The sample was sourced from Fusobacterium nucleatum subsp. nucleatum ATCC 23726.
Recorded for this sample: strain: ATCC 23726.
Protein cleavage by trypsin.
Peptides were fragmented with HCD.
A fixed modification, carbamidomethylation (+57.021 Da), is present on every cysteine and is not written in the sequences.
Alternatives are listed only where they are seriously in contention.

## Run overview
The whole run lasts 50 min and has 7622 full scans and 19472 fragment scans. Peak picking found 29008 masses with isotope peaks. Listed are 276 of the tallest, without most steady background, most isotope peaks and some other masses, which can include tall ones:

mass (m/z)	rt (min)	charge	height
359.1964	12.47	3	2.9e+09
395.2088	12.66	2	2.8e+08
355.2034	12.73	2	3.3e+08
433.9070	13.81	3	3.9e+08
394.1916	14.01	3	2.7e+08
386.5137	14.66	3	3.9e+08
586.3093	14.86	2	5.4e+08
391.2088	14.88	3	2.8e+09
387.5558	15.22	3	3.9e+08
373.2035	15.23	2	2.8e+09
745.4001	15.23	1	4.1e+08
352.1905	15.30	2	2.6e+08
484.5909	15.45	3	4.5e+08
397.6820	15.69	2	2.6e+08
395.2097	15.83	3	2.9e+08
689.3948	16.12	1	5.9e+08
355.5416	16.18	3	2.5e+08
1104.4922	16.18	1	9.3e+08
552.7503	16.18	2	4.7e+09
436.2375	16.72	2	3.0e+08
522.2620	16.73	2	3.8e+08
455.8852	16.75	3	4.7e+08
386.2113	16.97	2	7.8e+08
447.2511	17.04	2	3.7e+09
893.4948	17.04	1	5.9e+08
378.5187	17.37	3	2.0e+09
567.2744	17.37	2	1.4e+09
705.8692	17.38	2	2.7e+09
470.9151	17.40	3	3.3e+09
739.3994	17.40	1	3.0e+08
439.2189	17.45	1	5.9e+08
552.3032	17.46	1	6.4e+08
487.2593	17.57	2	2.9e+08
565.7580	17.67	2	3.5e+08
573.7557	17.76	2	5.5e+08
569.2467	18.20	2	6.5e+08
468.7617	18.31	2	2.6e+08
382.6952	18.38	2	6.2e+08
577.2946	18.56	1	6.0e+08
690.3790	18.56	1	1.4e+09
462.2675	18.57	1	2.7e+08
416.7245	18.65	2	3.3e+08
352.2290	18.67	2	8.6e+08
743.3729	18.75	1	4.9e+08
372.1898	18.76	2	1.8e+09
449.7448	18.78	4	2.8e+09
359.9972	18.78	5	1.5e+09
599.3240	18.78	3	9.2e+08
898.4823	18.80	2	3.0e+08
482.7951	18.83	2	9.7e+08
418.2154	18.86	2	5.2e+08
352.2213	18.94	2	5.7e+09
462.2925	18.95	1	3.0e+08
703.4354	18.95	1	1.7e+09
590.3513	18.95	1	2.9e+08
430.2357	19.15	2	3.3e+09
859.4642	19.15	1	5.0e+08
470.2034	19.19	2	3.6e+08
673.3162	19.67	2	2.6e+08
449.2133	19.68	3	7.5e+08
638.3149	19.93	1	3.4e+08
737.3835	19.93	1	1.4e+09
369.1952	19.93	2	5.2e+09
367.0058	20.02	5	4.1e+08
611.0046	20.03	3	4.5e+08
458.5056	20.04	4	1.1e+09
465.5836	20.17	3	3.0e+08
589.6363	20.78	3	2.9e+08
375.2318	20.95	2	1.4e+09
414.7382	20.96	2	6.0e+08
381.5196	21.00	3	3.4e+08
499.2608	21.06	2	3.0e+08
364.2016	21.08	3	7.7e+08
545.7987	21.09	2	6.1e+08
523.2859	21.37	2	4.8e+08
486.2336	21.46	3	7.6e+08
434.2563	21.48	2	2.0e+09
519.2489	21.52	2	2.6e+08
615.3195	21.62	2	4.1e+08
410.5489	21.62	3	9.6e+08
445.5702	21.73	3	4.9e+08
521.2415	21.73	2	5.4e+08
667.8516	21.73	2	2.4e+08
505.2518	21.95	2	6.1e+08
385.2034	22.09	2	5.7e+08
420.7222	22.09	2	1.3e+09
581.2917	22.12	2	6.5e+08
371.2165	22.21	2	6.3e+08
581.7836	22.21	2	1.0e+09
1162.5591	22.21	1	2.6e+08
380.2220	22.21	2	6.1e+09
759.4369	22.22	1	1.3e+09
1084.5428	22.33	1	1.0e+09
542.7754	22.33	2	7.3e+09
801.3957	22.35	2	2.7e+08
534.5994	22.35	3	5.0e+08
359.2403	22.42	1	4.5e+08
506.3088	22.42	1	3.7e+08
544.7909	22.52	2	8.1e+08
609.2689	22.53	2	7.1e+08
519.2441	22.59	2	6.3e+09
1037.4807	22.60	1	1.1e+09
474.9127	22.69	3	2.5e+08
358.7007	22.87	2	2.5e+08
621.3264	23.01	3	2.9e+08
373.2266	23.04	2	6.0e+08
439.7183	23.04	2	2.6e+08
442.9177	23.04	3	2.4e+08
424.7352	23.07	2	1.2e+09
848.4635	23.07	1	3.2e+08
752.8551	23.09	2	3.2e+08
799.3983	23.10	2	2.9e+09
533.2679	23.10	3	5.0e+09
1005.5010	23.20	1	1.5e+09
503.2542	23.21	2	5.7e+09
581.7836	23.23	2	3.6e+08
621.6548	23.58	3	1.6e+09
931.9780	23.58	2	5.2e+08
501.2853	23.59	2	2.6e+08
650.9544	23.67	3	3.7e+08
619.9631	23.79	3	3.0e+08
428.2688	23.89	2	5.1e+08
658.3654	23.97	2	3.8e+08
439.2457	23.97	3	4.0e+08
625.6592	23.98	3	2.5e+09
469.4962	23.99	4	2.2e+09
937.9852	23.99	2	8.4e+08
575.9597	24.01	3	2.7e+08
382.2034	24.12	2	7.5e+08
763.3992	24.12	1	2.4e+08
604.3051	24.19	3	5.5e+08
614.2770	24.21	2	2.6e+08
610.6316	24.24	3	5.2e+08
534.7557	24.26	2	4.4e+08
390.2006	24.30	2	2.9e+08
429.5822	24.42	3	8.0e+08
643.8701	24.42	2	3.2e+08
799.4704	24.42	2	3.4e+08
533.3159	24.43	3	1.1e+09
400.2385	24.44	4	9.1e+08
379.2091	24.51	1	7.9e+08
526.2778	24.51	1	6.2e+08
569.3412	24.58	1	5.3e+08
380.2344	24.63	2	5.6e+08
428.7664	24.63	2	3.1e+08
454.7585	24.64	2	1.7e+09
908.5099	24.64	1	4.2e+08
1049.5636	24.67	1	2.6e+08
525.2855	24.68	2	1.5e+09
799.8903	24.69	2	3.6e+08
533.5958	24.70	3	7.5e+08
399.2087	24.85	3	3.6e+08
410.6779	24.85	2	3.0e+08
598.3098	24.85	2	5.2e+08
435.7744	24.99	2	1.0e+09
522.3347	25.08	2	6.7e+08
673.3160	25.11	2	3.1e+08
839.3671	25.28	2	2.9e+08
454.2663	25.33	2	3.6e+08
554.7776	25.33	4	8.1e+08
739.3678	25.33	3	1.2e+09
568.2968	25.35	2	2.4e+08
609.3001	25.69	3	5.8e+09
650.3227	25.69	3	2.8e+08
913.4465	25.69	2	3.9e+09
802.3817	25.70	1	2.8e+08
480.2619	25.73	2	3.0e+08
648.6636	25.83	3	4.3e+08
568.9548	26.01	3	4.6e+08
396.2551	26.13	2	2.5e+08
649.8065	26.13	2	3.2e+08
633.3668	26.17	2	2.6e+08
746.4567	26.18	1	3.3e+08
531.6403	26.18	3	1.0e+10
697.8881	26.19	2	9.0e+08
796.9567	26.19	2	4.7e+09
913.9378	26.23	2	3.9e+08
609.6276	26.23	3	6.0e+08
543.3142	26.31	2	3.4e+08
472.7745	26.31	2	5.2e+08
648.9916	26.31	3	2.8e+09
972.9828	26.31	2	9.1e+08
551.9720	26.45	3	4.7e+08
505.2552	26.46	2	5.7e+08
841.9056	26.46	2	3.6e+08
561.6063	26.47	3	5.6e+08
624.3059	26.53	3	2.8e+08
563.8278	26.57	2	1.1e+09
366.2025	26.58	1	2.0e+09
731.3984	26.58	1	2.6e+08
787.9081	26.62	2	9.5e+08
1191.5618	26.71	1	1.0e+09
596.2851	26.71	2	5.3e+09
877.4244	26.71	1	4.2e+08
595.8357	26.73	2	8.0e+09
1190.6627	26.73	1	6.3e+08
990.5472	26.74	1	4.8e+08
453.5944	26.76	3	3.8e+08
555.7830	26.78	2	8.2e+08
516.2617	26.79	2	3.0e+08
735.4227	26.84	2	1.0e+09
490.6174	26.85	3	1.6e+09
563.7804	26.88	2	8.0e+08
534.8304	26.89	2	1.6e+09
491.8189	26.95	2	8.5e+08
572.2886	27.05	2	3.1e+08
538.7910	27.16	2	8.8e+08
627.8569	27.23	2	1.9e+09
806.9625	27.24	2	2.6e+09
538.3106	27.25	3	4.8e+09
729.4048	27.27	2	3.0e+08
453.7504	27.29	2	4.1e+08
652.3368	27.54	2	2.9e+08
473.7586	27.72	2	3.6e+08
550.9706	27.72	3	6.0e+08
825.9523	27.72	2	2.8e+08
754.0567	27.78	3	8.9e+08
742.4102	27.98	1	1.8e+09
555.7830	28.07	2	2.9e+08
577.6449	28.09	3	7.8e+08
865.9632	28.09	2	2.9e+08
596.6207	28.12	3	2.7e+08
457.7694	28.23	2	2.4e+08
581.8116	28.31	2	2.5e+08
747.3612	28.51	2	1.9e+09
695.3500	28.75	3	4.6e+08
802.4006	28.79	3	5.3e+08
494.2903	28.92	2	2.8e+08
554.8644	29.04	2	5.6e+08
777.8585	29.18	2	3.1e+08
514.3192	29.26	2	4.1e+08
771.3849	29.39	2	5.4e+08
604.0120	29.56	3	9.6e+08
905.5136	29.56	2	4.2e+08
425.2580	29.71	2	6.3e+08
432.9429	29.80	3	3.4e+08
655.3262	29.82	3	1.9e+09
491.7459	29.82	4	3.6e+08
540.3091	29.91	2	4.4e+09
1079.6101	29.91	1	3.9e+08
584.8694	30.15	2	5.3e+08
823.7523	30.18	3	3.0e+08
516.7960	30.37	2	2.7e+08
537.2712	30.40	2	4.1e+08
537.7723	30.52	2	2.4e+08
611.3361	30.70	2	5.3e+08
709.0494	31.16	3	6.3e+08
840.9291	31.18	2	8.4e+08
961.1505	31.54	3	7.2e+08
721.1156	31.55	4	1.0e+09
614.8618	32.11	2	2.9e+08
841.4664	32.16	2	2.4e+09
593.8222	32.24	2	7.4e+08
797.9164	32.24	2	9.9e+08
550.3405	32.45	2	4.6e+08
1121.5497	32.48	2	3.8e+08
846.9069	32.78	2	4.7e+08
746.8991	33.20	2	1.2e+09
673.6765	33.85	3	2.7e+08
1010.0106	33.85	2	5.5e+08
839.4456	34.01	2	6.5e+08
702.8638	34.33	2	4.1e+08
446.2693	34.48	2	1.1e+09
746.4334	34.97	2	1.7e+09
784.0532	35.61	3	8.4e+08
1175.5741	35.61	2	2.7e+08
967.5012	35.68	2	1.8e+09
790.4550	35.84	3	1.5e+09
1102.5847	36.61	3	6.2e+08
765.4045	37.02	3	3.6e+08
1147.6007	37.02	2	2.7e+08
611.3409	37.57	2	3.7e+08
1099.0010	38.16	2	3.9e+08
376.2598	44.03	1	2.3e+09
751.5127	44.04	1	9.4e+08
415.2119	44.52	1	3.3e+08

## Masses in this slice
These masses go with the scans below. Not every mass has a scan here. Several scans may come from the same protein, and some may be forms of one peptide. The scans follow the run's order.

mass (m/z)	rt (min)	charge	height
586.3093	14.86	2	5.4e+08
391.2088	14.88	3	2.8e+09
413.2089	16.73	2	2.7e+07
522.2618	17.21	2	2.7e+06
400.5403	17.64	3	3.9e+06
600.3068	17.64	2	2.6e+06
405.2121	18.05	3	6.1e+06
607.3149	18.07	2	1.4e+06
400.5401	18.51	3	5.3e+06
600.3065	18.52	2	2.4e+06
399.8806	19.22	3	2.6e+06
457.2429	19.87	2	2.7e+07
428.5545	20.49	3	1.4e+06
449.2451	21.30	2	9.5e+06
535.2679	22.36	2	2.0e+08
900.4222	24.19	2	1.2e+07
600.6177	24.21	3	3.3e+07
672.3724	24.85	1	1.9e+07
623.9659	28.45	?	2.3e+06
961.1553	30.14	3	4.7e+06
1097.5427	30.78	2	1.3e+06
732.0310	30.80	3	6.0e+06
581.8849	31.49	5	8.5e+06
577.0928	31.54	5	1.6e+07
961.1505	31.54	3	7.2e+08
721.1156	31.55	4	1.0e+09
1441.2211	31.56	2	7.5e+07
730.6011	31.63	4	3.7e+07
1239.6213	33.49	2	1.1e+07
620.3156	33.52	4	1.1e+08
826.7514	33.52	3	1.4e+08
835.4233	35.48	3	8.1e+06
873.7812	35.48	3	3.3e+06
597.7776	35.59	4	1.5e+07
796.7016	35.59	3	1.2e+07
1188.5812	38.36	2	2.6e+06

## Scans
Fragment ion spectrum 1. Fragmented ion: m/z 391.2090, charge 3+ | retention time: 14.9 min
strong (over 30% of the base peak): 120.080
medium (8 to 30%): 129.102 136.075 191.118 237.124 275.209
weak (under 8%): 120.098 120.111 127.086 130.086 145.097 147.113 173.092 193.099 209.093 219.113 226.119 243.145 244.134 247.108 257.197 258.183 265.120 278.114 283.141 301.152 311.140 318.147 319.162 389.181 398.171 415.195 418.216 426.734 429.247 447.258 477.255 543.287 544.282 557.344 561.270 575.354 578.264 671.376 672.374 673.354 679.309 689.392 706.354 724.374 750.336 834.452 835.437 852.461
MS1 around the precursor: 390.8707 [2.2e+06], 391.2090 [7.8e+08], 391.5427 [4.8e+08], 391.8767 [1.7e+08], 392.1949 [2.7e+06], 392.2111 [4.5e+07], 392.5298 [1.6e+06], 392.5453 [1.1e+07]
Best hit: FATYNKGDKK (99%)
Protein: Major outer membrane protein (HMPREF0397_1003, D5RCR8)
Interpreted peaks:
- 120.080: F immonium
- 129.102: y1-H2O
- 130.086: y1-NH3
- 136.075: Y immonium
- 145.097: int AT-CO
- 147.113: y1
- 173.092: int AT
- 191.118: a2
- 219.113: b2
- 237.124: int TY-CO
- 243.145: int NK
- 247.108: int TY-H2O
- 257.197: y2-H2O
- 258.183: y2-NH3
- 265.120: int TY
- 275.209: y2
- 278.114: int YN
- 301.152: int KGD
- 415.195: int NKGD
- 418.216: y7-NH3^2
- 426.734: y7^2
- 429.247: y4-H2O
- 447.258: y4
- 477.255: y8^2
- 557.344: y5-H2O
- 575.354: y5
- 672.374: y6-NH3
- 689.392: y6
- 834.452: y7-H2O
- 835.437: y7-NH3
- 852.461: y7

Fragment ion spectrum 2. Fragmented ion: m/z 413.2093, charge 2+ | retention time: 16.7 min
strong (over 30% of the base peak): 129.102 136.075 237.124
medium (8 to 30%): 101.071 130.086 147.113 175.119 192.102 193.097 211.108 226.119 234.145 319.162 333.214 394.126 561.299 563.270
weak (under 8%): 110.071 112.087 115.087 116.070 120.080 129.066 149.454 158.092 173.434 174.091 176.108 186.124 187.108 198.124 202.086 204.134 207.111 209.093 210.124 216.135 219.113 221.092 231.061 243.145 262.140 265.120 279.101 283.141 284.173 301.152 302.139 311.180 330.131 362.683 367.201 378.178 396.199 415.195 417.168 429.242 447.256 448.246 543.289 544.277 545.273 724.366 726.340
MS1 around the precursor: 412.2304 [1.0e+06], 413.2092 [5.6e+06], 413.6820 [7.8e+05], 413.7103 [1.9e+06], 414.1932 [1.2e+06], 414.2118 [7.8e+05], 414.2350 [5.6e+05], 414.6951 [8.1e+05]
Best hit: TYNKGDK (99%)
Protein: Major outer membrane protein (HMPREF0397_1003, D5RCR8)
Interpreted peaks:
- 129.102: y1-H2O
- 130.086: y1-NH3
- 136.075: Y immonium
- 147.113: y1
- 186.124: int KG
- 237.124: a2
- 243.145: int NK
- 262.140: y2
- 265.120: b2
- 301.152: y3-H2O
- 302.139: y3-NH3
- 319.162: y3
- 362.683: y6^2
- 415.195: int NKGD
- 429.242: y4-H2O
- 447.256: y4
- 543.289: y5-H2O
- 544.277: y5-NH3
- 561.299: y5
- 724.366: y6

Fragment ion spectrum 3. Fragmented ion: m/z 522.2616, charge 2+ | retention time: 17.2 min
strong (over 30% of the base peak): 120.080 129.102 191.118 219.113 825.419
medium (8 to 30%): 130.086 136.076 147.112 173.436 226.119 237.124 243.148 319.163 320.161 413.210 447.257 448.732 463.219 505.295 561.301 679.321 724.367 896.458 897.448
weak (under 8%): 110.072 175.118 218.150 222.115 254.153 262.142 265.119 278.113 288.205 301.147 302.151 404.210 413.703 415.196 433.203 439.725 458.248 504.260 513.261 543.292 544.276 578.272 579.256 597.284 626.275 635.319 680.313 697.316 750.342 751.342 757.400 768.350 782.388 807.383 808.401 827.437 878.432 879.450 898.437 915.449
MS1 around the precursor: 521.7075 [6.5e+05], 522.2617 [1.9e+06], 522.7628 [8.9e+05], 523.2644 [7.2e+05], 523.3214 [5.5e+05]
Relative to scan 1, this peptide measures about 128.10 Da lighter. The peaks in common include scan 1's b2 and y1. Moved by the same mass, divided by the ion's charge: scan 1's y4 to 319.163 (y3 here), y5 to 447.257 (y4 here), y6 to 561.301 (y5 here), y7 to 724.367 (y6 here), y8^2 to 413.210 (y7^2 here).
Best hit: FATYNKGDK (99%)
Protein: Major outer membrane protein (HMPREF0397_1003, D5RCR8)
Interpreted peaks:
- 120.080: F immonium
- 129.102: y1-H2O
- 130.086: y1-NH3
- 136.076: Y immonium
- 147.112: y1
- 191.118: a2
- 219.113: b2
- 237.124: int TY-CO
- 243.148: int NK
- 262.142: y2
- 265.119: int TY
- 278.113: int YN
- 301.147: y3-H2O
- 302.151: b3-H2O
- 319.163: y3
- 320.161: b3
- 404.210: y7-H2O^2
- 413.210: y7^2
- 415.196: int NKGD
- 439.725: y8-H2O^2
- 447.257: y4
- 448.732: y8^2
- 513.261: precursor-H2O^2
- 543.292: y5-H2O
- 544.276: y5-NH3
- 561.301: y5
- 579.256: b5-H2O
- 724.367: y6
- 782.388: b7
- 808.401: y7-NH3
- 825.419: y7
- 878.432: y8-H2O
- 896.458: y8

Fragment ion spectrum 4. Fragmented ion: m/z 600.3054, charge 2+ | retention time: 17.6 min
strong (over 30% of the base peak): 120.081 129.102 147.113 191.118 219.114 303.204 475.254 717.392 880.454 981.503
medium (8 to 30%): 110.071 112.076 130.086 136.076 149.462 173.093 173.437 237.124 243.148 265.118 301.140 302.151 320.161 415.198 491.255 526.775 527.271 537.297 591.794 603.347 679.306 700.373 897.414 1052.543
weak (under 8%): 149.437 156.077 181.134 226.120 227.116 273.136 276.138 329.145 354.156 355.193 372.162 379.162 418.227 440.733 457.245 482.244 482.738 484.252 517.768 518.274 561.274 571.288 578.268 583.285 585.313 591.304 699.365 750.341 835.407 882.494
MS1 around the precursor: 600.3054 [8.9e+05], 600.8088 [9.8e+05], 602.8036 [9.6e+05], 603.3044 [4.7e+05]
Relative to scan 1, this peptide measures about 27.99 Da heavier. The peaks in common include scan 1's b2 and y1. Shifted by that mass: scan 1's y2 to 303.204, y4 to 475.254, y5 to 603.347, y6 to 717.392, y7 to 880.454.
Best hit: FATYNKGDK(fo)K (90%)
Protein: Major outer membrane protein (HMPREF0397_1003, D5RCR8)
Interpreted peaks:
- 120.081: F immonium
- 129.102: y1-H2O
- 130.086: y1-NH3
- 136.076: Y immonium
- 147.113: y1
- 173.093: int AT
- 191.118: a2
- 219.114: b2
- 237.124: int TY-CO
- 243.148: int NK
- 265.118: int TY
- 302.151: b3-H2O
- 303.204: y2
- 320.161: b3
- 329.145: int GDK(fo)
- 379.162: int TYN
- 415.198: int NKGD
- 418.227: y3
- 440.733: y7^2
- 457.245: y4-H2O
- 475.254: y4
- 482.244: y8-H2O^2
- 482.738: y8-NH3^2
- 491.255: y8^2
- 517.768: y9-H2O^2
- 518.274: y9-H2O^2+i
- 526.775: y9^2
- 591.304: precursor-H2O^2
- 591.794: precursor-NH3^2
- 603.347: y5
- 700.373: y6-NH3
- 717.392: y6
- 880.454: y7
- 897.414: b8
- 981.503: y8
- 1052.543: y9

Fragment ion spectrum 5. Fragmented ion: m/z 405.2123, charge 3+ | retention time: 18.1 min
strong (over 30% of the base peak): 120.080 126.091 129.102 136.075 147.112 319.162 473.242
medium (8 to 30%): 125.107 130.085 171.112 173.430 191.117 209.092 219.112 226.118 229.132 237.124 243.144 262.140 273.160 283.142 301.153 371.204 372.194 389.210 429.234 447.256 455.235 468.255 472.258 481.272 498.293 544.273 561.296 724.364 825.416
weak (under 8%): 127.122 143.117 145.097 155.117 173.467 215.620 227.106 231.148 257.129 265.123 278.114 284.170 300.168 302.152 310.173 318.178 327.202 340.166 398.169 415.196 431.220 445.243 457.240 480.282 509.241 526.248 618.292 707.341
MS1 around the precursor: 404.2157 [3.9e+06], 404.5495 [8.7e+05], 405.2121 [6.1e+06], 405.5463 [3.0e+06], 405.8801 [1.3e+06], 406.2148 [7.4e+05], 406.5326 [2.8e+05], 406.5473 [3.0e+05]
Relative to scan 3, the neutral mass is about 170.11 Da heavier. The peaks in common include scan 3's y1, y2, y3, y4, y5, y6 and y7.
Best hit: (ac)-KFATYNKGDK (90%)
Protein: Major outer membrane protein (HMPREF0397_1003, D5RCR8)
Interpreted peaks:
- 120.080: F immonium
- 129.102: y1-H2O
- 130.085: y1-NH3
- 136.075: Y immonium
- 143.117: a1
- 147.112: y1
- 171.112: b1
- 191.117: int FA-CO
- 215.620: y4-NH3^2
- 219.112: int FA
- 237.124: b4-NH3^2
- 243.144: int NK
- 262.140: y2
- 278.114: int YN
- 300.168: b2-H2O
- 301.153: b2-NH3
- 318.178: b2
- 319.162: y3
- 371.204: b3-H2O
- 372.194: b3-NH3
- 415.196: int NKGD
- 447.256: y4
- 472.258: b4-H2O
- 473.242: b4-NH3
- 544.273: y5-NH3
- 561.296: y5
- 707.341: y6-NH3
- 724.364: y6
- 825.416: y7

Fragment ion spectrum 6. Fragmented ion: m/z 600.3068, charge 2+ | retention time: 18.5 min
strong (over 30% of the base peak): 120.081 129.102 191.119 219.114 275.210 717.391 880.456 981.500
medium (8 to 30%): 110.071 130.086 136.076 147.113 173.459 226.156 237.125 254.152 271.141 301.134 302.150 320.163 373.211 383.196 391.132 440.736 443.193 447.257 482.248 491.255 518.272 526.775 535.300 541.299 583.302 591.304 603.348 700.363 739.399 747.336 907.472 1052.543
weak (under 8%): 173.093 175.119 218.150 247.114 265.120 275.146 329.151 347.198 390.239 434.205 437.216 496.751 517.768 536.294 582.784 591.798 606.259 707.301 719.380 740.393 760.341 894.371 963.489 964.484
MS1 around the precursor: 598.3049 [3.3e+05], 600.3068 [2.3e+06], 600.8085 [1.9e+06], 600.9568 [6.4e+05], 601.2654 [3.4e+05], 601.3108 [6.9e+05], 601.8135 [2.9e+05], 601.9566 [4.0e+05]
Same precursor as scan 4. A modification may sit on another residue here, which would move the fragments between the two sites. Shared peaks include that scan's y5, y6, y7, y7^2, y8, y8^2, y9 and y9^2.
Best hit: FATYNK(fo)GDKK (90%)
Protein: Major outer membrane protein (HMPREF0397_1003, D5RCR8)
Interpreted peaks:
- 120.081: F immonium
- 129.102: y1-H2O
- 130.086: y1-NH3
- 136.076: Y immonium
- 147.113: y1
- 173.093: int AT
- 191.119: a2
- 219.114: b2
- 237.125: int TY-CO
- 265.120: int TY
- 271.141: int NK(fo)
- 275.210: y2
- 302.150: b3-H2O
- 320.163: b3
- 373.211: y3-NH3
- 390.239: y3
- 434.205: int YNK(fo)
- 440.736: y7^2
- 443.193: int NK(fo)GD
- 447.257: y4
- 482.248: y8-H2O^2
- 491.255: y8^2
- 517.768: y9-H2O^2
- 518.272: y9-H2O^2+i
- 526.775: y9^2
- 591.304: precursor-H2O^2
- 591.798: precursor-NH3^2
- 603.348: y5
- 700.363: y6-NH3
- 717.391: y6
- 880.456: y7
- 963.489: y8-H2O
- 964.484: y8-NH3
- 981.500: y8
- 1052.543: y9

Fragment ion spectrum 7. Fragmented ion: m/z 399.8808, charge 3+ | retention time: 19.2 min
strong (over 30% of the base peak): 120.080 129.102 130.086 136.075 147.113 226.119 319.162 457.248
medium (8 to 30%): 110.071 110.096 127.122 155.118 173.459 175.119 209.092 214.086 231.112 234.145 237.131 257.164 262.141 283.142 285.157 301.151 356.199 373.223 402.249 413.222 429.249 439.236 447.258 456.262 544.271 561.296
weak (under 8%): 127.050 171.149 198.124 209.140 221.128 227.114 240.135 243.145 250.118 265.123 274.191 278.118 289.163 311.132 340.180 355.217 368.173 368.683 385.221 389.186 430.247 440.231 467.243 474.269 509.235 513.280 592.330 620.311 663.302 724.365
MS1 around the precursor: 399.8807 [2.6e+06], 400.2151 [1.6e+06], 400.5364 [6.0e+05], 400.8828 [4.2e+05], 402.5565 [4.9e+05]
Against scan 5, the neutral mass is about 15.99 Da lighter. The peaks in common include scan 5's y1, y2, y3, y4, y5 and y6. Shifted by that mass: scan 5's b1 to 155.118.
Best hit: (+26)-KFATYNKGDK (90%)
Protein: Major outer membrane protein (HMPREF0397_1003, D5RCR8)
Interpreted peaks:
- 120.080: F immonium
- 127.122: a1
- 129.102: y1-H2O
- 130.086: y1-NH3
- 136.075: Y immonium
- 147.113: y1
- 155.118: b1
- 243.145: int NK
- 262.141: y2
- 274.191: a2
- 285.157: b2-NH3
- 301.151: y3-H2O
- 319.162: y3
- 355.217: b3-H2O
- 356.199: b3-NH3
- 373.223: b3
- 429.249: y4-H2O
- 440.231: b7^2
- 447.258: y4
- 456.262: b4-H2O
- 457.248: b4-NH3
- 474.269: b4
- 544.271: y5-NH3
- 561.296: y5
- 620.311: b5-NH3
- 724.365: y6

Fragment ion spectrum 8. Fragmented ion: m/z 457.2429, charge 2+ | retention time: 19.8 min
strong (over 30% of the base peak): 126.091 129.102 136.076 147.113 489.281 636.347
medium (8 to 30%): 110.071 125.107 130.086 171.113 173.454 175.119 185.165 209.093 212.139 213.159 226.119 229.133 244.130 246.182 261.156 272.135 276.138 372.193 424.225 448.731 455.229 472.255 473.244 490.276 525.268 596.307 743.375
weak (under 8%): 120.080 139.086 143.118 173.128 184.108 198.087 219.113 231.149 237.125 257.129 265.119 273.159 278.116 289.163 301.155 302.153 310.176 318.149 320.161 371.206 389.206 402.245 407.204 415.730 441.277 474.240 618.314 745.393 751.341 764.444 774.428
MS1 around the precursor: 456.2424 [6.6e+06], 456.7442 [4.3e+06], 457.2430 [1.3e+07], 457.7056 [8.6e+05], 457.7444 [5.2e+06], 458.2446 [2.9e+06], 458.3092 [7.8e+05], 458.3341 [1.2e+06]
Against scan 5, this peptide measures about 300.14 Da lighter. Shared peaks include that scan's b1 and y1. Moved by the same mass: scan 5's y5 to 261.156 (y2 here), y6 to 424.225 (y3 here), y7 to 525.268 (y4 here).
Best hit: (ac)-KFATYNK (90%)
Protein: Major outer membrane protein (HMPREF0397_1003, D5RCR8)
Interpreted peaks:
- 120.080: F immonium
- 129.102: y1-H2O
- 130.086: y1-NH3
- 136.076: Y immonium
- 143.118: a1
- 147.113: y1
- 171.113: b1
- 237.125: b4-NH3^2
- 244.130: y2-NH3
- 261.156: y2
- 301.155: b2-NH3
- 302.153: int FAT-H2O
- 320.161: int FAT
- 371.206: b3-H2O
- 372.193: y6^2
- 424.225: y3
- 448.731: precursor-NH3^2
- 472.255: b4-H2O
- 473.244: b4-NH3
- 490.276: b4
- 525.268: y4
- 596.307: y5
- 743.375: y6

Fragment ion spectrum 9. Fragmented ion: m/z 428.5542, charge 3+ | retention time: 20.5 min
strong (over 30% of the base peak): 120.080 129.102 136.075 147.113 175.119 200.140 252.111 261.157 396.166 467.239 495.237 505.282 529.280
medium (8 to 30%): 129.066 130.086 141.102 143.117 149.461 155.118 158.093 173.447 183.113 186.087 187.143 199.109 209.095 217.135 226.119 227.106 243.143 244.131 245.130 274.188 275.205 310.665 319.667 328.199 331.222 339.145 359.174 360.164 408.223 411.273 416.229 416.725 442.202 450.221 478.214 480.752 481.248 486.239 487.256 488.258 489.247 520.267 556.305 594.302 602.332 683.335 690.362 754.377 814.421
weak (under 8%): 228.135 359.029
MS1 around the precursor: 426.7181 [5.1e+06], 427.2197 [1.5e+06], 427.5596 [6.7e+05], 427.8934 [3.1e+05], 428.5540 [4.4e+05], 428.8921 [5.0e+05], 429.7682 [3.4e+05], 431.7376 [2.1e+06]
Best hit: HNSGVVGQPFNK (99%)
Protein: Major outer membrane protein (HMPREF0397_1003, D5RCR8)
Interpreted peaks:
- 120.080: F immonium
- 129.102: y1-H2O
- 130.086: y1-NH3
- 147.113: y1
- 244.131: y2-NH3
- 252.111: b2
- 261.157: y2
- 339.145: b3
- 359.174: int PFN
- 396.166: b4
- 408.223: y3
- 467.239: a5
- 478.214: b5-NH3
- 488.258: y4-NH3
- 495.237: b5
- 505.282: y4
- 594.302: b6
- 690.362: y6

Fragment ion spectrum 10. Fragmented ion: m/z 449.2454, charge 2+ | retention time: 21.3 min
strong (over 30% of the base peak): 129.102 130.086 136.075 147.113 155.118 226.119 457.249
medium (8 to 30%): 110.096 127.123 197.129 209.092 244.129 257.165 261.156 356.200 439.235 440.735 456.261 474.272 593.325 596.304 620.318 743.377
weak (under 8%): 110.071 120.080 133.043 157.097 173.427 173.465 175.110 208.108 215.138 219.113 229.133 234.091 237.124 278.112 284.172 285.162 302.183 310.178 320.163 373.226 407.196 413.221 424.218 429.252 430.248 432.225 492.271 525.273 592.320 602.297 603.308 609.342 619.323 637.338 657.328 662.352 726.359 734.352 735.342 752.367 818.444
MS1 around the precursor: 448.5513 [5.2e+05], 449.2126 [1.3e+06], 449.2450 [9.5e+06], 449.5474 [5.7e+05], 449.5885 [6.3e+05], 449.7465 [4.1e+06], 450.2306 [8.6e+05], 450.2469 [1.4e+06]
Against scan 7, the neutral mass is about 300.14 Da lighter. Shared peaks include scan 7's b1, b3, b4 and y1. Shifted by that mass: that scan's y5 to 261.156 (y2 here), y6 to 424.218 (y3 here).
Best hit: (+26)-KFATYNK (90%)
Protein: Major outer membrane protein (HMPREF0397_1003, D5RCR8)
Interpreted peaks:
- 120.080: F immonium
- 127.123: a1
- 129.102: y1-H2O
- 130.086: y1-NH3
- 136.075: Y immonium
- 147.113: y1
- 155.118: b1
- 219.113: int FA
- 244.129: y2-NH3
- 261.156: y2
- 278.112: int YN
- 284.172: b2-H2O
- 285.162: b2-NH3
- 302.183: b2
- 320.163: int FAT
- 356.200: b3-NH3
- 373.226: b3
- 407.196: y3-NH3
- 424.218: y3
- 440.735: precursor-NH3^2
- 456.261: b4-H2O
- 457.249: b4-NH3
- 474.272: b4
- 525.273: y4
- 596.304: y5
- 609.342: a5
- 619.323: b5-H2O
- 620.318: b5-NH3
- 637.338: b5
- 726.359: y6-NH3
- 734.352: b6-NH3
- 743.377: y6

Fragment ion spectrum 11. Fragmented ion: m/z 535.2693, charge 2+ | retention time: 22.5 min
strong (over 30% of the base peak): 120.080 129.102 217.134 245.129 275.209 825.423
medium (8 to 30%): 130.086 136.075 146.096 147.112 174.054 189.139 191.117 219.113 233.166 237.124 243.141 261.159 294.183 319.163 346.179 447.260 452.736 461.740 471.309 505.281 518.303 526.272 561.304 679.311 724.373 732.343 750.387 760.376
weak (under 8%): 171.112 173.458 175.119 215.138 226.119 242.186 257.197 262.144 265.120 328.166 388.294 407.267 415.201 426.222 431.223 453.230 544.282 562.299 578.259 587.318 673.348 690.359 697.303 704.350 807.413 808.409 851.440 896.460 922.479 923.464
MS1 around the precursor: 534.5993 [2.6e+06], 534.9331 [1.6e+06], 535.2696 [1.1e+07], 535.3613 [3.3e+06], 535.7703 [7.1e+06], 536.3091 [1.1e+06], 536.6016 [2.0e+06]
Best hit: no peptide assigned

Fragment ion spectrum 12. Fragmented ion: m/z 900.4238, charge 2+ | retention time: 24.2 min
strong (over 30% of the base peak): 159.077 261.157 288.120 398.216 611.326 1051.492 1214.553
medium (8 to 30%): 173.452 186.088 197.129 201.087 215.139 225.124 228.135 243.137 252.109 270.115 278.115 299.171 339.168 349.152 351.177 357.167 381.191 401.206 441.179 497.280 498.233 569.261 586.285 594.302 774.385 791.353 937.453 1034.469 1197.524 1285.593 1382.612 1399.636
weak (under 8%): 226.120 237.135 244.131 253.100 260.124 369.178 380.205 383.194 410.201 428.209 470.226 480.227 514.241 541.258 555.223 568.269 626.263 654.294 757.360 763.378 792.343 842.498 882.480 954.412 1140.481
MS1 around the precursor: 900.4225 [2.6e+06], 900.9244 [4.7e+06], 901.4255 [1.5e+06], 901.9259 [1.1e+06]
Best hit: SAELNAYNYYNVHNK (99%)
Protein: Major outer membrane protein (HMPREF0397_1003, D5RCR8)
Interpreted peaks:
- 159.077: b2
- 186.088: int NA
- 201.087: int AE
- 228.135: int LN
- 237.135: int VH
- 244.131: y2-NH3
- 252.109: int HN
- 260.124: a3
- 261.157: y2
- 278.115: int YN
- 288.120: b3
- 299.171: int LNA
- 349.152: int NAY
- 351.177: int NVH
- 380.205: y3-H2O
- 381.191: y3-NH3
- 383.194: b4-H2O
- 398.216: y3
- 401.206: b4
- 441.179: int YNY
- 497.280: y4
- 514.241: int YNVH
- 555.223: int NYYN
- 568.269: b6-H2O
- 569.261: b6-NH3
- 586.285: b6
- 594.302: y5-NH3
- 611.326: y5
- 757.360: y6-NH3
- 774.385: y6
- 937.453: y7
- 1034.469: y8-NH3
- 1051.492: y8
- 1197.524: y9-NH3
- 1214.553: y9
- 1285.593: y10
- 1382.612: y11-NH3
- 1399.636: y11

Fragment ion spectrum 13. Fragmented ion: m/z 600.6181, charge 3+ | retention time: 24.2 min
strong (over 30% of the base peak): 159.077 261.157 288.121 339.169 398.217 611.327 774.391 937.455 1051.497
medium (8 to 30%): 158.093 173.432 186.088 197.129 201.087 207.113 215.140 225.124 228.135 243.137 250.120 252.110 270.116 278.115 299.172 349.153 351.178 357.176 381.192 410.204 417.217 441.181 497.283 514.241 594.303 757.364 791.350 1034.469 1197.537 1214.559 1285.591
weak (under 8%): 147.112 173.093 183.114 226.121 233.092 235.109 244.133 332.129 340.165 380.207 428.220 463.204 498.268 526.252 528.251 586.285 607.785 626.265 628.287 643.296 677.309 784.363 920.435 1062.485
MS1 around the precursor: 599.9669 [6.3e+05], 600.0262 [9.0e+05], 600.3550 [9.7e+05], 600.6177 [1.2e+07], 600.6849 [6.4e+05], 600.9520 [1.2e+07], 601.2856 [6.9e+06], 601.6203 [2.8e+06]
Same neutral mass as scan 12, at another charge and at about the same time. Shared peaks include that scan's y3, y4, y5, y6, y7, y8, y9 and y10.
Best hit: SAELNAYNYYNVHNK (99%)
Protein: Major outer membrane protein (HMPREF0397_1003, D5RCR8)
Interpreted peaks:
- 147.112: y1
- 158.093: int NA-CO
- 159.077: b2
- 173.093: int AE-CO
- 186.088: int NA
- 201.087: int AE
- 207.113: int AY-CO
- 228.135: int LN
- 235.109: int AY
- 244.133: y2-NH3
- 250.120: int YN-CO
- 252.110: int HN
- 261.157: y2
- 278.115: int YN
- 288.121: b3
- 299.172: int LNA
- 339.169: int ELN-H2O
- 349.153: int NAY
- 351.178: int NVH
- 357.176: int ELN
- 380.207: y3-H2O
- 381.192: y3-NH3
- 398.217: y3
- 441.181: int YNY
- 497.283: y4
- 514.241: int YNVH
- 526.252: y8^2
- 586.285: b6
- 594.303: y5-NH3
- 607.785: y9^2
- 611.327: y5
- 643.296: y10^2
- 757.364: y6-NH3
- 774.391: y6
- 920.435: y7-NH3
- 937.455: y7
- 1034.469: y8-NH3
- 1051.497: y8
- 1197.537: y9-NH3
- 1214.559: y9
- 1285.591: y10

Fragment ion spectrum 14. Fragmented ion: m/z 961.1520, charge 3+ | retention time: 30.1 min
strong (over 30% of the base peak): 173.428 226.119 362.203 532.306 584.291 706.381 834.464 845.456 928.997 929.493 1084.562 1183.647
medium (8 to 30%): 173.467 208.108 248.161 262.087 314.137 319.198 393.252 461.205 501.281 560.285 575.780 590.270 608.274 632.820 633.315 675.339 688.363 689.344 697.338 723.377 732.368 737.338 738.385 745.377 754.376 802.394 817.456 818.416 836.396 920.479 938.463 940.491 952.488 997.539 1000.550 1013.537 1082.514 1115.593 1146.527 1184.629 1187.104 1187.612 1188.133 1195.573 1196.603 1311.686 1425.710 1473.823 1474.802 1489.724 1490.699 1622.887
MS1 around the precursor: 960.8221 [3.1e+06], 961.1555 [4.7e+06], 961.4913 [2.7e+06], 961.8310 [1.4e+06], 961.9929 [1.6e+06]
Best hit: DSNKYEVYM(ox)LPTLQVSYKPTDFVK (90%)
Protein: Major outer membrane protein (HMPREF0397_1003, D5RCR8)
Interpreted peaks:
- 314.137: int PTD
- 393.252: y3
- 461.205: int PTDF
- 608.274: b5
- 688.363: y6-H2O
- 689.344: y6-NH3
- 706.381: y6
- 817.456: y7-NH3
- 834.464: y7
- 997.539: y8
- 1084.562: y9
- 1183.647: y10
- 1195.573: b10-CH4SO
- 1311.686: y11
- 1622.887: y14

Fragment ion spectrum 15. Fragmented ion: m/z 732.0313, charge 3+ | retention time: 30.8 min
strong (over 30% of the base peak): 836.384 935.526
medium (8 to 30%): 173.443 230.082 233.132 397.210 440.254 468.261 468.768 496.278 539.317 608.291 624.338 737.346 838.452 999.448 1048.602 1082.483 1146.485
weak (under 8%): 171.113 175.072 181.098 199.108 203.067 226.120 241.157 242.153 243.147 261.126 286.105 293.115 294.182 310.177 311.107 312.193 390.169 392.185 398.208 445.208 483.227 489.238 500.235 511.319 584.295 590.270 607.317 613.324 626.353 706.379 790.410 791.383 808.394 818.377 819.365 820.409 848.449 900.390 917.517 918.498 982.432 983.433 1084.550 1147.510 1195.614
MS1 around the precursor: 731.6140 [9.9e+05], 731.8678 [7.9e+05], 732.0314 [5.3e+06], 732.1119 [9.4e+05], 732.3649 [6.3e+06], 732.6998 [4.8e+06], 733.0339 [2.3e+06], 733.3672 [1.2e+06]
Against scan 14, this peptide measures about 687.36 Da lighter. Moved by the same mass: that scan's y8 to 310.177 (y2 here), y9 to 397.210 (y3 here), y10 to 496.278 (y4 here), y11 to 624.338 (y5 here), y14 to 935.526 (y8 here).
Best hit: DSNKYEVYM(ox)LPTLQVSYK (99%)
Protein: Major outer membrane protein (HMPREF0397_1003, D5RCR8)
Interpreted peaks:
- 175.072: a2
- 199.108: y3^2
- 203.067: b2
- 233.132: int M(ox)L-CO
- 242.153: int LQ
- 243.147: int NK
- 261.126: int M(ox)L
- 293.115: int YE
- 294.182: int LPT-H2O
- 310.177: y2
- 311.107: int YM(ox)
- 312.193: int LPT
- 392.185: int YEV
- 397.210: y3
- 440.254: int PTLQ
- 445.208: b4
- 468.261: y8^2
- 496.278: y4
- 539.317: int PTLQV
- 607.317: y5-NH3
- 624.338: y5
- 626.353: int PTLQVS
- 818.377: b7-H2O
- 819.365: b7-NH3
- 836.384: b7
- 917.517: y8-H2O
- 918.498: y8-NH3
- 935.526: y8
- 982.432: b8-NH3
- 983.433: b8-NH3+i
- 999.448: b8
- 1048.602: y9
- 1082.483: b9-CH4SO
- 1146.485: b9

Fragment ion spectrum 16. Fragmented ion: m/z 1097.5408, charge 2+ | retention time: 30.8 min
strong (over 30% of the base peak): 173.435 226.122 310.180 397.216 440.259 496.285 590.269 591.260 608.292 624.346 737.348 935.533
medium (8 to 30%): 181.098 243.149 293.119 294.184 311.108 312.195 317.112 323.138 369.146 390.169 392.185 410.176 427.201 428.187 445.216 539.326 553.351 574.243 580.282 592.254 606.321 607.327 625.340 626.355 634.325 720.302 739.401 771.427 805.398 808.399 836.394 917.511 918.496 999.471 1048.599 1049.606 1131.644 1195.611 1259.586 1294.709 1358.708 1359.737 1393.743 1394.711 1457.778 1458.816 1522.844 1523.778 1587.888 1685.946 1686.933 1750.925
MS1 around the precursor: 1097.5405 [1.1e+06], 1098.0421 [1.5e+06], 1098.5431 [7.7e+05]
Same neutral mass as scan 15, in a different charge state and at about the same time. The peaks in common include that scan's b4, b7, y2, y3, y4, y5, y8 and y9.
Best hit: DSNKYEVYM(ox)LPTLQVSYK (90%)
Protein: Major outer membrane protein (HMPREF0397_1003, D5RCR8)
Interpreted peaks:
- 294.184: int LPT-H2O
- 310.180: y2
- 312.195: int LPT
- 317.112: b3
- 392.185: int YEV
- 397.216: y3
- 427.201: b4-H2O
- 428.187: b4-NH3
- 440.259: int PTLQ
- 445.216: b4
- 496.285: y4
- 539.326: int PTLQV
- 590.269: b5-H2O
- 591.260: b5-NH3
- 606.321: y5-H2O
- 607.327: y5-NH3
- 624.346: y5
- 720.302: b6-NH3
- 808.399: a7
- 836.394: b7
- 917.511: y8-H2O
- 918.496: y8-NH3
- 935.533: y8
- 999.471: b8
- 1048.599: y9
- 1049.606: y9+i
- 1259.586: b10
- 1358.708: y11
- 1457.778: y12
- 1522.844: y13-CH4SO

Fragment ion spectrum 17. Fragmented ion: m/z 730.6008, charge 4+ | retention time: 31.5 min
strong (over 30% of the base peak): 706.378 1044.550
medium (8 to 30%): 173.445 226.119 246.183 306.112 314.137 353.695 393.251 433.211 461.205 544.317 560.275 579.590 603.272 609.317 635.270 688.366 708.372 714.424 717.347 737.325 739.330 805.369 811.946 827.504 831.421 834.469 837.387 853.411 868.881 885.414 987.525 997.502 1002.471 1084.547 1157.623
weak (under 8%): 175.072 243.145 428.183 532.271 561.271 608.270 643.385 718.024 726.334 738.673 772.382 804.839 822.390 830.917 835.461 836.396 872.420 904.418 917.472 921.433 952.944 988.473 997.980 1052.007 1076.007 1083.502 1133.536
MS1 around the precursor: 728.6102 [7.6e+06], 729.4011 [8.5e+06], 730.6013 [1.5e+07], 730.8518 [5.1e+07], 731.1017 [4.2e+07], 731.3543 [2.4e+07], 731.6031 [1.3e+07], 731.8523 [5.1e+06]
Best hit: DSNKYEVYM(ox)LPTLQVSYKPTDFVK, carrying a calcium ion in place of two protons (+37.947 Da) at an undetermined site (40%)
Protein: Major outer membrane protein (HMPREF0397_1003, D5RCR8), if the peptide is right
Interpreted peaks:
- 175.072: a2
- 246.183: y2
- 314.137: int PTD
- 353.695: y6^2
- 393.251: y3
- 428.183: b4-NH3
- 461.205: int PTDF
- 560.275: int PTDFV
- 608.270: b5
- 609.317: y5
- 688.366: y6-H2O
- 706.378: y6
- 726.334: precursor-NH3^4
- 738.673: b18^3
- 804.839: b13^2
- 811.946: y14^2
- 834.469: y7
- 868.881: b14^2
- 1084.547: y9

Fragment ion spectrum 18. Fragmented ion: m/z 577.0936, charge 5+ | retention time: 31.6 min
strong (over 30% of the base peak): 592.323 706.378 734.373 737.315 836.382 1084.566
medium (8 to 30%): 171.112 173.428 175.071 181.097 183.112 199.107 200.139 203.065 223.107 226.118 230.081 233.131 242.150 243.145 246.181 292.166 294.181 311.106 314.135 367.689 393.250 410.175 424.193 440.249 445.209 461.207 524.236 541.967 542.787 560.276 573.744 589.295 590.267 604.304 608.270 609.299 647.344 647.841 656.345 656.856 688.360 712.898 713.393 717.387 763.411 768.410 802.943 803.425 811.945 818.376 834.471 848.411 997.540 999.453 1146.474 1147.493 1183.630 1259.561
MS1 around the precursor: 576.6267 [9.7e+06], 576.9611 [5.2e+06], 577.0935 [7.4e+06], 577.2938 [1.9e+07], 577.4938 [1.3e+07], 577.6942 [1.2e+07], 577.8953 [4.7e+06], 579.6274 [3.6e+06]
The same neutral mass as scan 14, in a different charge state. Recurring here: scan 14's b5, y3, y6, y7, y8, y9 and y10.
Best hit: DSNKYEVYM(ox)LPTLQVSYKPTDFVK (99%)
Protein: Major outer membrane protein (HMPREF0397_1003, D5RCR8)
Interpreted peaks:
- 171.112: int PT-CO
- 175.071: a2
- 181.097: int PT-H2O
- 199.107: int PT
- 203.065: b2
- 223.107: b4^2
- 242.150: int LQ
- 243.145: int NK
- 246.181: y2
- 292.166: int KY
- 311.106: int YM(ox)
- 314.135: int PTD
- 393.250: y3
- 410.175: b7-NH3^2
- 424.193: int YM(ox)L
- 440.249: int PTLQ
- 445.209: b4
- 461.207: int PTDF
- 542.787: y9^2
- 560.276: int PTDFV
- 573.744: b9^2
- 590.267: b5-H2O
- 592.323: y10^2
- 608.270: b5
- 647.344: y11-H2O^2
- 647.841: y11-NH3^2
- 656.345: y11^2
- 688.360: y6-H2O
- 706.378: y6
- 712.898: y12^2
- 713.393: y12^2+i
- 737.315: b6
- 763.411: y13^2
- 802.943: y14-H2O^2
- 803.425: y14-NH3^2
- 811.945: y14^2
- 818.376: b7-H2O
- 834.471: y7
- 836.382: b7
- 997.540: y8
- 999.453: b8
- 1084.566: y9
- 1146.474: b9
- 1183.630: y10
- 1259.561: b10

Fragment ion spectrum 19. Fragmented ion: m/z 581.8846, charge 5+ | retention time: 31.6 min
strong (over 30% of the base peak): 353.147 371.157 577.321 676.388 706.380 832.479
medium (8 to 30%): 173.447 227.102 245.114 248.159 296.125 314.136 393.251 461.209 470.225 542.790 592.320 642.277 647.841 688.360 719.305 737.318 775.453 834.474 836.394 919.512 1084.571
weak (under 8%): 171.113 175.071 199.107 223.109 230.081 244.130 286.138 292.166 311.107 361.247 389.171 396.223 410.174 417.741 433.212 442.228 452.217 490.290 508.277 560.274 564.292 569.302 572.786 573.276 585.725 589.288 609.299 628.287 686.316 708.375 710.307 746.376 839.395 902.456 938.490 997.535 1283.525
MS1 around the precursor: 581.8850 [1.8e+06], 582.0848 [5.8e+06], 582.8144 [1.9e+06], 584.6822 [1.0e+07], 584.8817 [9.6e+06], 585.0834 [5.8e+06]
Best hit: not identified

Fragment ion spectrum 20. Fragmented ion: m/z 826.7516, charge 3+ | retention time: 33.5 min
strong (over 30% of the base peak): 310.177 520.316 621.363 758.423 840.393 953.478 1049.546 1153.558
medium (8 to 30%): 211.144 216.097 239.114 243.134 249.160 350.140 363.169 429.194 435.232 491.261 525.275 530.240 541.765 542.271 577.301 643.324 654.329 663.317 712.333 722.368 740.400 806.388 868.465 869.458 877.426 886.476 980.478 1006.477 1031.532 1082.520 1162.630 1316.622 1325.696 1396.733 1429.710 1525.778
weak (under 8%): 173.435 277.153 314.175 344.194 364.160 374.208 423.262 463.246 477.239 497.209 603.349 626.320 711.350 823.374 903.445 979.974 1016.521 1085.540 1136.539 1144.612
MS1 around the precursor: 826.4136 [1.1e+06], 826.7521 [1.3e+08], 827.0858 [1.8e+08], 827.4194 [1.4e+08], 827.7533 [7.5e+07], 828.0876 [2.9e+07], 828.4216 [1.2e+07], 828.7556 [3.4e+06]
Best hit: KSQFYGEIEAYLYQHTPLYK (99%)
Protein: Major outer membrane protein (HMPREF0397_1003, D5RCR8)
Interpreted peaks:
- 211.144: int PL
- 216.097: int SQ
- 239.114: int HT
- 243.134: int EI
- 310.177: y2
- 314.175: int IEA
- 344.194: b3
- 363.169: int SQF
- 374.208: int PLY
- 423.262: y3
- 435.232: y7-NH3^2
- 477.239: b8^2
- 491.261: b4
- 497.209: int FYGE
- 520.316: y4
- 525.275: y8^2
- 530.240: int YQHT
- 541.765: b9^2
- 542.271: int LYQH
- 603.349: y5-H2O
- 621.363: y5
- 654.329: b5
- 711.350: b6
- 758.423: y6
- 823.374: b7-NH3
- 840.393: b7
- 868.465: y7-H2O
- 869.458: y7-NH3
- 886.476: y7
- 953.478: b8
- 979.974: b16^2
- 980.478: b16^2+i
- 1031.532: y8-H2O
- 1049.546: y8
- 1082.520: b9
- 1136.539: b10-NH3
- 1144.612: y9-H2O
- 1153.558: b10
- 1162.630: y9
- 1316.622: b11
- 1325.696: y10
- 1396.733: y11
- 1429.710: b12
- 1525.778: y12

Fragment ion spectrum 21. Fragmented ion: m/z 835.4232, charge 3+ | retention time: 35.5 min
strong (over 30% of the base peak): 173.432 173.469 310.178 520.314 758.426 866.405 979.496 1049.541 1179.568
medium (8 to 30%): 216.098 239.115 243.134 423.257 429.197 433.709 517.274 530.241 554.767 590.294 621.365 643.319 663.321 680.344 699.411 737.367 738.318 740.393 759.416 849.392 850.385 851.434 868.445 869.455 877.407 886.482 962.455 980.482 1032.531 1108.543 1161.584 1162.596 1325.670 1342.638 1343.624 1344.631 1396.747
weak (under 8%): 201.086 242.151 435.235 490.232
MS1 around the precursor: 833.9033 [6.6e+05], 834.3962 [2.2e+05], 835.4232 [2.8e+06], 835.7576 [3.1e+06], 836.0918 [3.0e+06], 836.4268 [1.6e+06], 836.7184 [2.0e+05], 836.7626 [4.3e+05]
Against scan 20, this peptide measures about 26.01 Da heavier. Shared peaks include that scan's y3, y4, y5, y6, y7, y8, y10 and y11. Shifted by that mass: that scan's b4 to 517.274, b5 to 680.344, b6 to 737.367, b7 to 866.405, b8 to 979.496.
Best hit: (+26)-KSQFYGEIEAYLYQHTPLYK (80%)
Protein: Major outer membrane protein (HMPREF0397_1003, D5RCR8), if the peptide is right
Interpreted peaks:
- 201.086: int EA
- 216.098: int SQ
- 239.115: int HT
- 242.151: b2
- 243.134: int EI
- 310.178: y2
- 423.257: y3
- 429.197: int GEIE
- 433.709: b7^2
- 435.235: y7-NH3^2
- 517.274: b4
- 520.314: y4
- 530.241: int YQHT
- 554.767: b9^2
- 590.294: b10^2
- 621.365: y5
- 663.321: b5-NH3
- 680.344: b5
- 737.367: b6
- 758.426: y6
- 849.392: b7-NH3
- 866.405: b7
- 869.455: y7-NH3
- 886.482: y7
- 962.455: b8-NH3
- 979.496: b8
- 1032.531: y8-NH3
- 1049.541: y8
- 1108.543: b9
- 1179.568: b10
- 1325.670: y10
- 1342.638: b11
- 1396.747: y11

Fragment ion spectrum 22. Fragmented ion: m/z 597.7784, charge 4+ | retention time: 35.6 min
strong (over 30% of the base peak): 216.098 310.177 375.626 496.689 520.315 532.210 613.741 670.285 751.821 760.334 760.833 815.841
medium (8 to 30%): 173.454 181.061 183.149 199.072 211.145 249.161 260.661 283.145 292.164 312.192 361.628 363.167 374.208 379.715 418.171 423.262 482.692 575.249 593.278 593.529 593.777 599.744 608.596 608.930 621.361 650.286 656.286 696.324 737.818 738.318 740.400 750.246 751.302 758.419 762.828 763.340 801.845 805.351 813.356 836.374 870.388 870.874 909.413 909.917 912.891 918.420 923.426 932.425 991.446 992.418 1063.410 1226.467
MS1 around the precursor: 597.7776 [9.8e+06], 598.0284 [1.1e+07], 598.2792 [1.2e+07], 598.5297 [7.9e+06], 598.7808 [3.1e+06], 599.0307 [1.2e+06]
Relative to scan 20, this peptide measures about 90.15 Da lighter. Shared peaks include scan 20's y2, y3, y4, y5 and y6. Moved by the same mass: that scan's b7 to 750.246 (b6 here), b10 to 1063.410 (b9 here), b11 to 1226.467 (b10 here).
Best hit: SQFYGEIEAYLYQHTPLYK plus a calcium ion in place of two protons (+37.947 Da), site not determined (90%)
Protein: Major outer membrane protein (HMPREF0397_1003, D5RCR8)
Interpreted peaks:
- 199.072: b2-NH3
- 216.098: b2
- 260.661: y4^2
- 292.164: y2-H2O
- 310.177: y2
- 312.192: int TPL
- 363.167: b3
- 374.208: int PLY
- 379.715: y6^2
- 423.262: y3
- 520.315: y4
- 593.278: precursor-H2O^4
- 593.529: precursor-NH3^4
- 593.777: precursor-NH3^4+i
- 621.361: y5
- 750.246: b6
- 758.419: y6
- 923.426: y15-NH3^2
- 1063.410: b9
- 1226.467: b10

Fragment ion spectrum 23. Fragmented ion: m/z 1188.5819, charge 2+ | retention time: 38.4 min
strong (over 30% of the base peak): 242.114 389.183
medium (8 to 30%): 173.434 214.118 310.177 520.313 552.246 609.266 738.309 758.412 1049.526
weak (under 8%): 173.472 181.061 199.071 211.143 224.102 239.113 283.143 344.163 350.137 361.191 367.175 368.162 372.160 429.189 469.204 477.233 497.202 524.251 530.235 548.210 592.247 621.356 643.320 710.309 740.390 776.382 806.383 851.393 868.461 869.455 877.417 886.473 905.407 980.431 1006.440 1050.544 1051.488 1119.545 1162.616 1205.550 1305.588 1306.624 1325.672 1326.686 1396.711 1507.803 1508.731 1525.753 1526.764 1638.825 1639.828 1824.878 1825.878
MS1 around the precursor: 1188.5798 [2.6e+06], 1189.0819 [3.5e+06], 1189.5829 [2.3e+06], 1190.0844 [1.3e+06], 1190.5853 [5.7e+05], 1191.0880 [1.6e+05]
Compared with scan 22, this peptide measures about 11.94 Da lighter. The peaks in common include that scan's y2, y4, y5 and y6. Shifted by that mass: that scan's b6 to 738.309, b9 to 1051.488.
Best hit: (+26)-SQFYGEIEAYLYQHTPLYK (90%)
Protein: Major outer membrane protein (HMPREF0397_1003, D5RCR8)
Interpreted peaks:
- 211.143: int PL
- 214.118: a2
- 224.102: b2-H2O
- 239.113: int HT
- 242.114: b2
- 310.177: y2
- 361.191: a3
- 372.160: b3-NH3
- 389.183: b3
- 429.189: int YQH
- 477.233: int IEAY
- 497.202: int FYGE
- 520.313: y4
- 524.251: a4
- 530.235: int YQHT
- 552.246: b4
- 592.247: b5-NH3
- 609.266: b5
- 621.356: y5
- 710.309: a6
- 738.309: b6
- 758.412: y6
- 851.393: b7
- 868.461: y7-H2O
- 869.455: y7-NH3
- 886.473: y7
- 980.431: b8
- 1049.526: y8
- 1051.488: b9
- 1162.616: y9
- 1325.672: y10
- 1326.686: y10+i
- 1396.711: y11
- 1508.731: y12-NH3
- 1525.753: y12
- 1526.764: y12+i
- 1638.825: y13
- 1639.828: y13+i
- 1824.878: y15
- 1825.878: y15+i

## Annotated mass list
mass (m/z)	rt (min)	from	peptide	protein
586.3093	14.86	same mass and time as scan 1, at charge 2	FATYNKGDKK	Major outer membrane protein (D5RCR8)
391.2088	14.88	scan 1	FATYNKGDKK	Major outer membrane protein (D5RCR8)
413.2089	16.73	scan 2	TYNKGDK	Major outer membrane protein (D5RCR8)
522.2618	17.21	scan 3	FATYNKGDK	Major outer membrane protein (D5RCR8)
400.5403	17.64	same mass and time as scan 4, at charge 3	FATYNKGDK(fo)K	Major outer membrane protein (D5RCR8)
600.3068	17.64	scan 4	FATYNKGDK(fo)K	Major outer membrane protein (D5RCR8)
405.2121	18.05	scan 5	(ac)-KFATYNKGDK	Major outer membrane protein (D5RCR8)
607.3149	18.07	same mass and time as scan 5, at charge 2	(ac)-KFATYNKGDK	Major outer membrane protein (D5RCR8)
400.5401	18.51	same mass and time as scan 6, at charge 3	FATYNK(fo)GDKK	Major outer membrane protein (D5RCR8)
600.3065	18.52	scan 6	FATYNK(fo)GDKK	Major outer membrane protein (D5RCR8)
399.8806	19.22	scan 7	(+26)-KFATYNKGDK	Major outer membrane protein (D5RCR8)
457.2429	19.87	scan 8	(ac)-KFATYNK	Major outer membrane protein (D5RCR8)
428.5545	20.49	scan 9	HNSGVVGQPFNK	Major outer membrane protein (D5RCR8)
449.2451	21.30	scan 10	(+26)-KFATYNK	Major outer membrane protein (D5RCR8)
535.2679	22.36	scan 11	unknown	-
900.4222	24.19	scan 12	SAELNAYNYYNVHNK	Major outer membrane protein (D5RCR8)
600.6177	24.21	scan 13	SAELNAYNYYNVHNK	Major outer membrane protein (D5RCR8)
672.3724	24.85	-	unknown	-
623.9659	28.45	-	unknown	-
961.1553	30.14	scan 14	DSNKYEVYM(ox)LPTLQVSYKPTDFVK	Major outer membrane protein (D5RCR8)
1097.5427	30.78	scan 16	DSNKYEVYM(ox)LPTLQVSYK	Major outer membrane protein (D5RCR8)
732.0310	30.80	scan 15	DSNKYEVYM(ox)LPTLQVSYK	Major outer membrane protein (D5RCR8)
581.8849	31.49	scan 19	unknown	-
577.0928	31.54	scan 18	DSNKYEVYM(ox)LPTLQVSYKPTDFVK	Major outer membrane protein (D5RCR8)
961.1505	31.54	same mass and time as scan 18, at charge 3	DSNKYEVYM(ox)LPTLQVSYKPTDFVK	Major outer membrane protein (D5RCR8)
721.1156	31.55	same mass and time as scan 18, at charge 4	DSNKYEVYM(ox)LPTLQVSYKPTDFVK	Major outer membrane protein (D5RCR8)
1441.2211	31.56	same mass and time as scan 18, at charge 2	DSNKYEVYM(ox)LPTLQVSYKPTDFVK	Major outer membrane protein (D5RCR8)
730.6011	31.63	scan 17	DSNKYEVYM(ox)LPTLQVSYKPTDFVK with a calcium ion in place of two protons (+37.947 Da); the site is not settled (only a guess)	Major outer membrane protein (D5RCR8), if the peptide is right
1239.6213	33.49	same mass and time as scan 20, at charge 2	KSQFYGEIEAYLYQHTPLYK	Major outer membrane protein (D5RCR8)
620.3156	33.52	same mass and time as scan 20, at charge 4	KSQFYGEIEAYLYQHTPLYK	Major outer membrane protein (D5RCR8)
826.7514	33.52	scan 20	KSQFYGEIEAYLYQHTPLYK	Major outer membrane protein (D5RCR8)
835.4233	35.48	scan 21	(+26)-KSQFYGEIEAYLYQHTPLYK (uncertain)	Major outer membrane protein (D5RCR8), if the peptide is right
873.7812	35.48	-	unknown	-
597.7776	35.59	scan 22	SQFYGEIEAYLYQHTPLYK, carrying a calcium ion in place of two protons (+37.947 Da) at an undetermined site	Major outer membrane protein (D5RCR8)
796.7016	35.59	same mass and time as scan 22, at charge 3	SQFYGEIEAYLYQHTPLYK + a calcium ion in place of two protons (+37.947 Da) (site open)	Major outer membrane protein (D5RCR8)
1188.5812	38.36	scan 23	(+26)-SQFYGEIEAYLYQHTPLYK	Major outer membrane protein (D5RCR8)

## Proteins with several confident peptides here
- Scans 1, 2, 3, 4, 5, 6, 7, 8, 9, 10, 12, 13, 14, 15, 16, 18, 20, 22 and 23: 11 peptides of Major outer membrane protein (HMPREF0397_1003, D5RCR8). These scans cover residues 203-214, 235-279 and 308-331 of its 368 residues. Scans 17 and 21 may belong here too.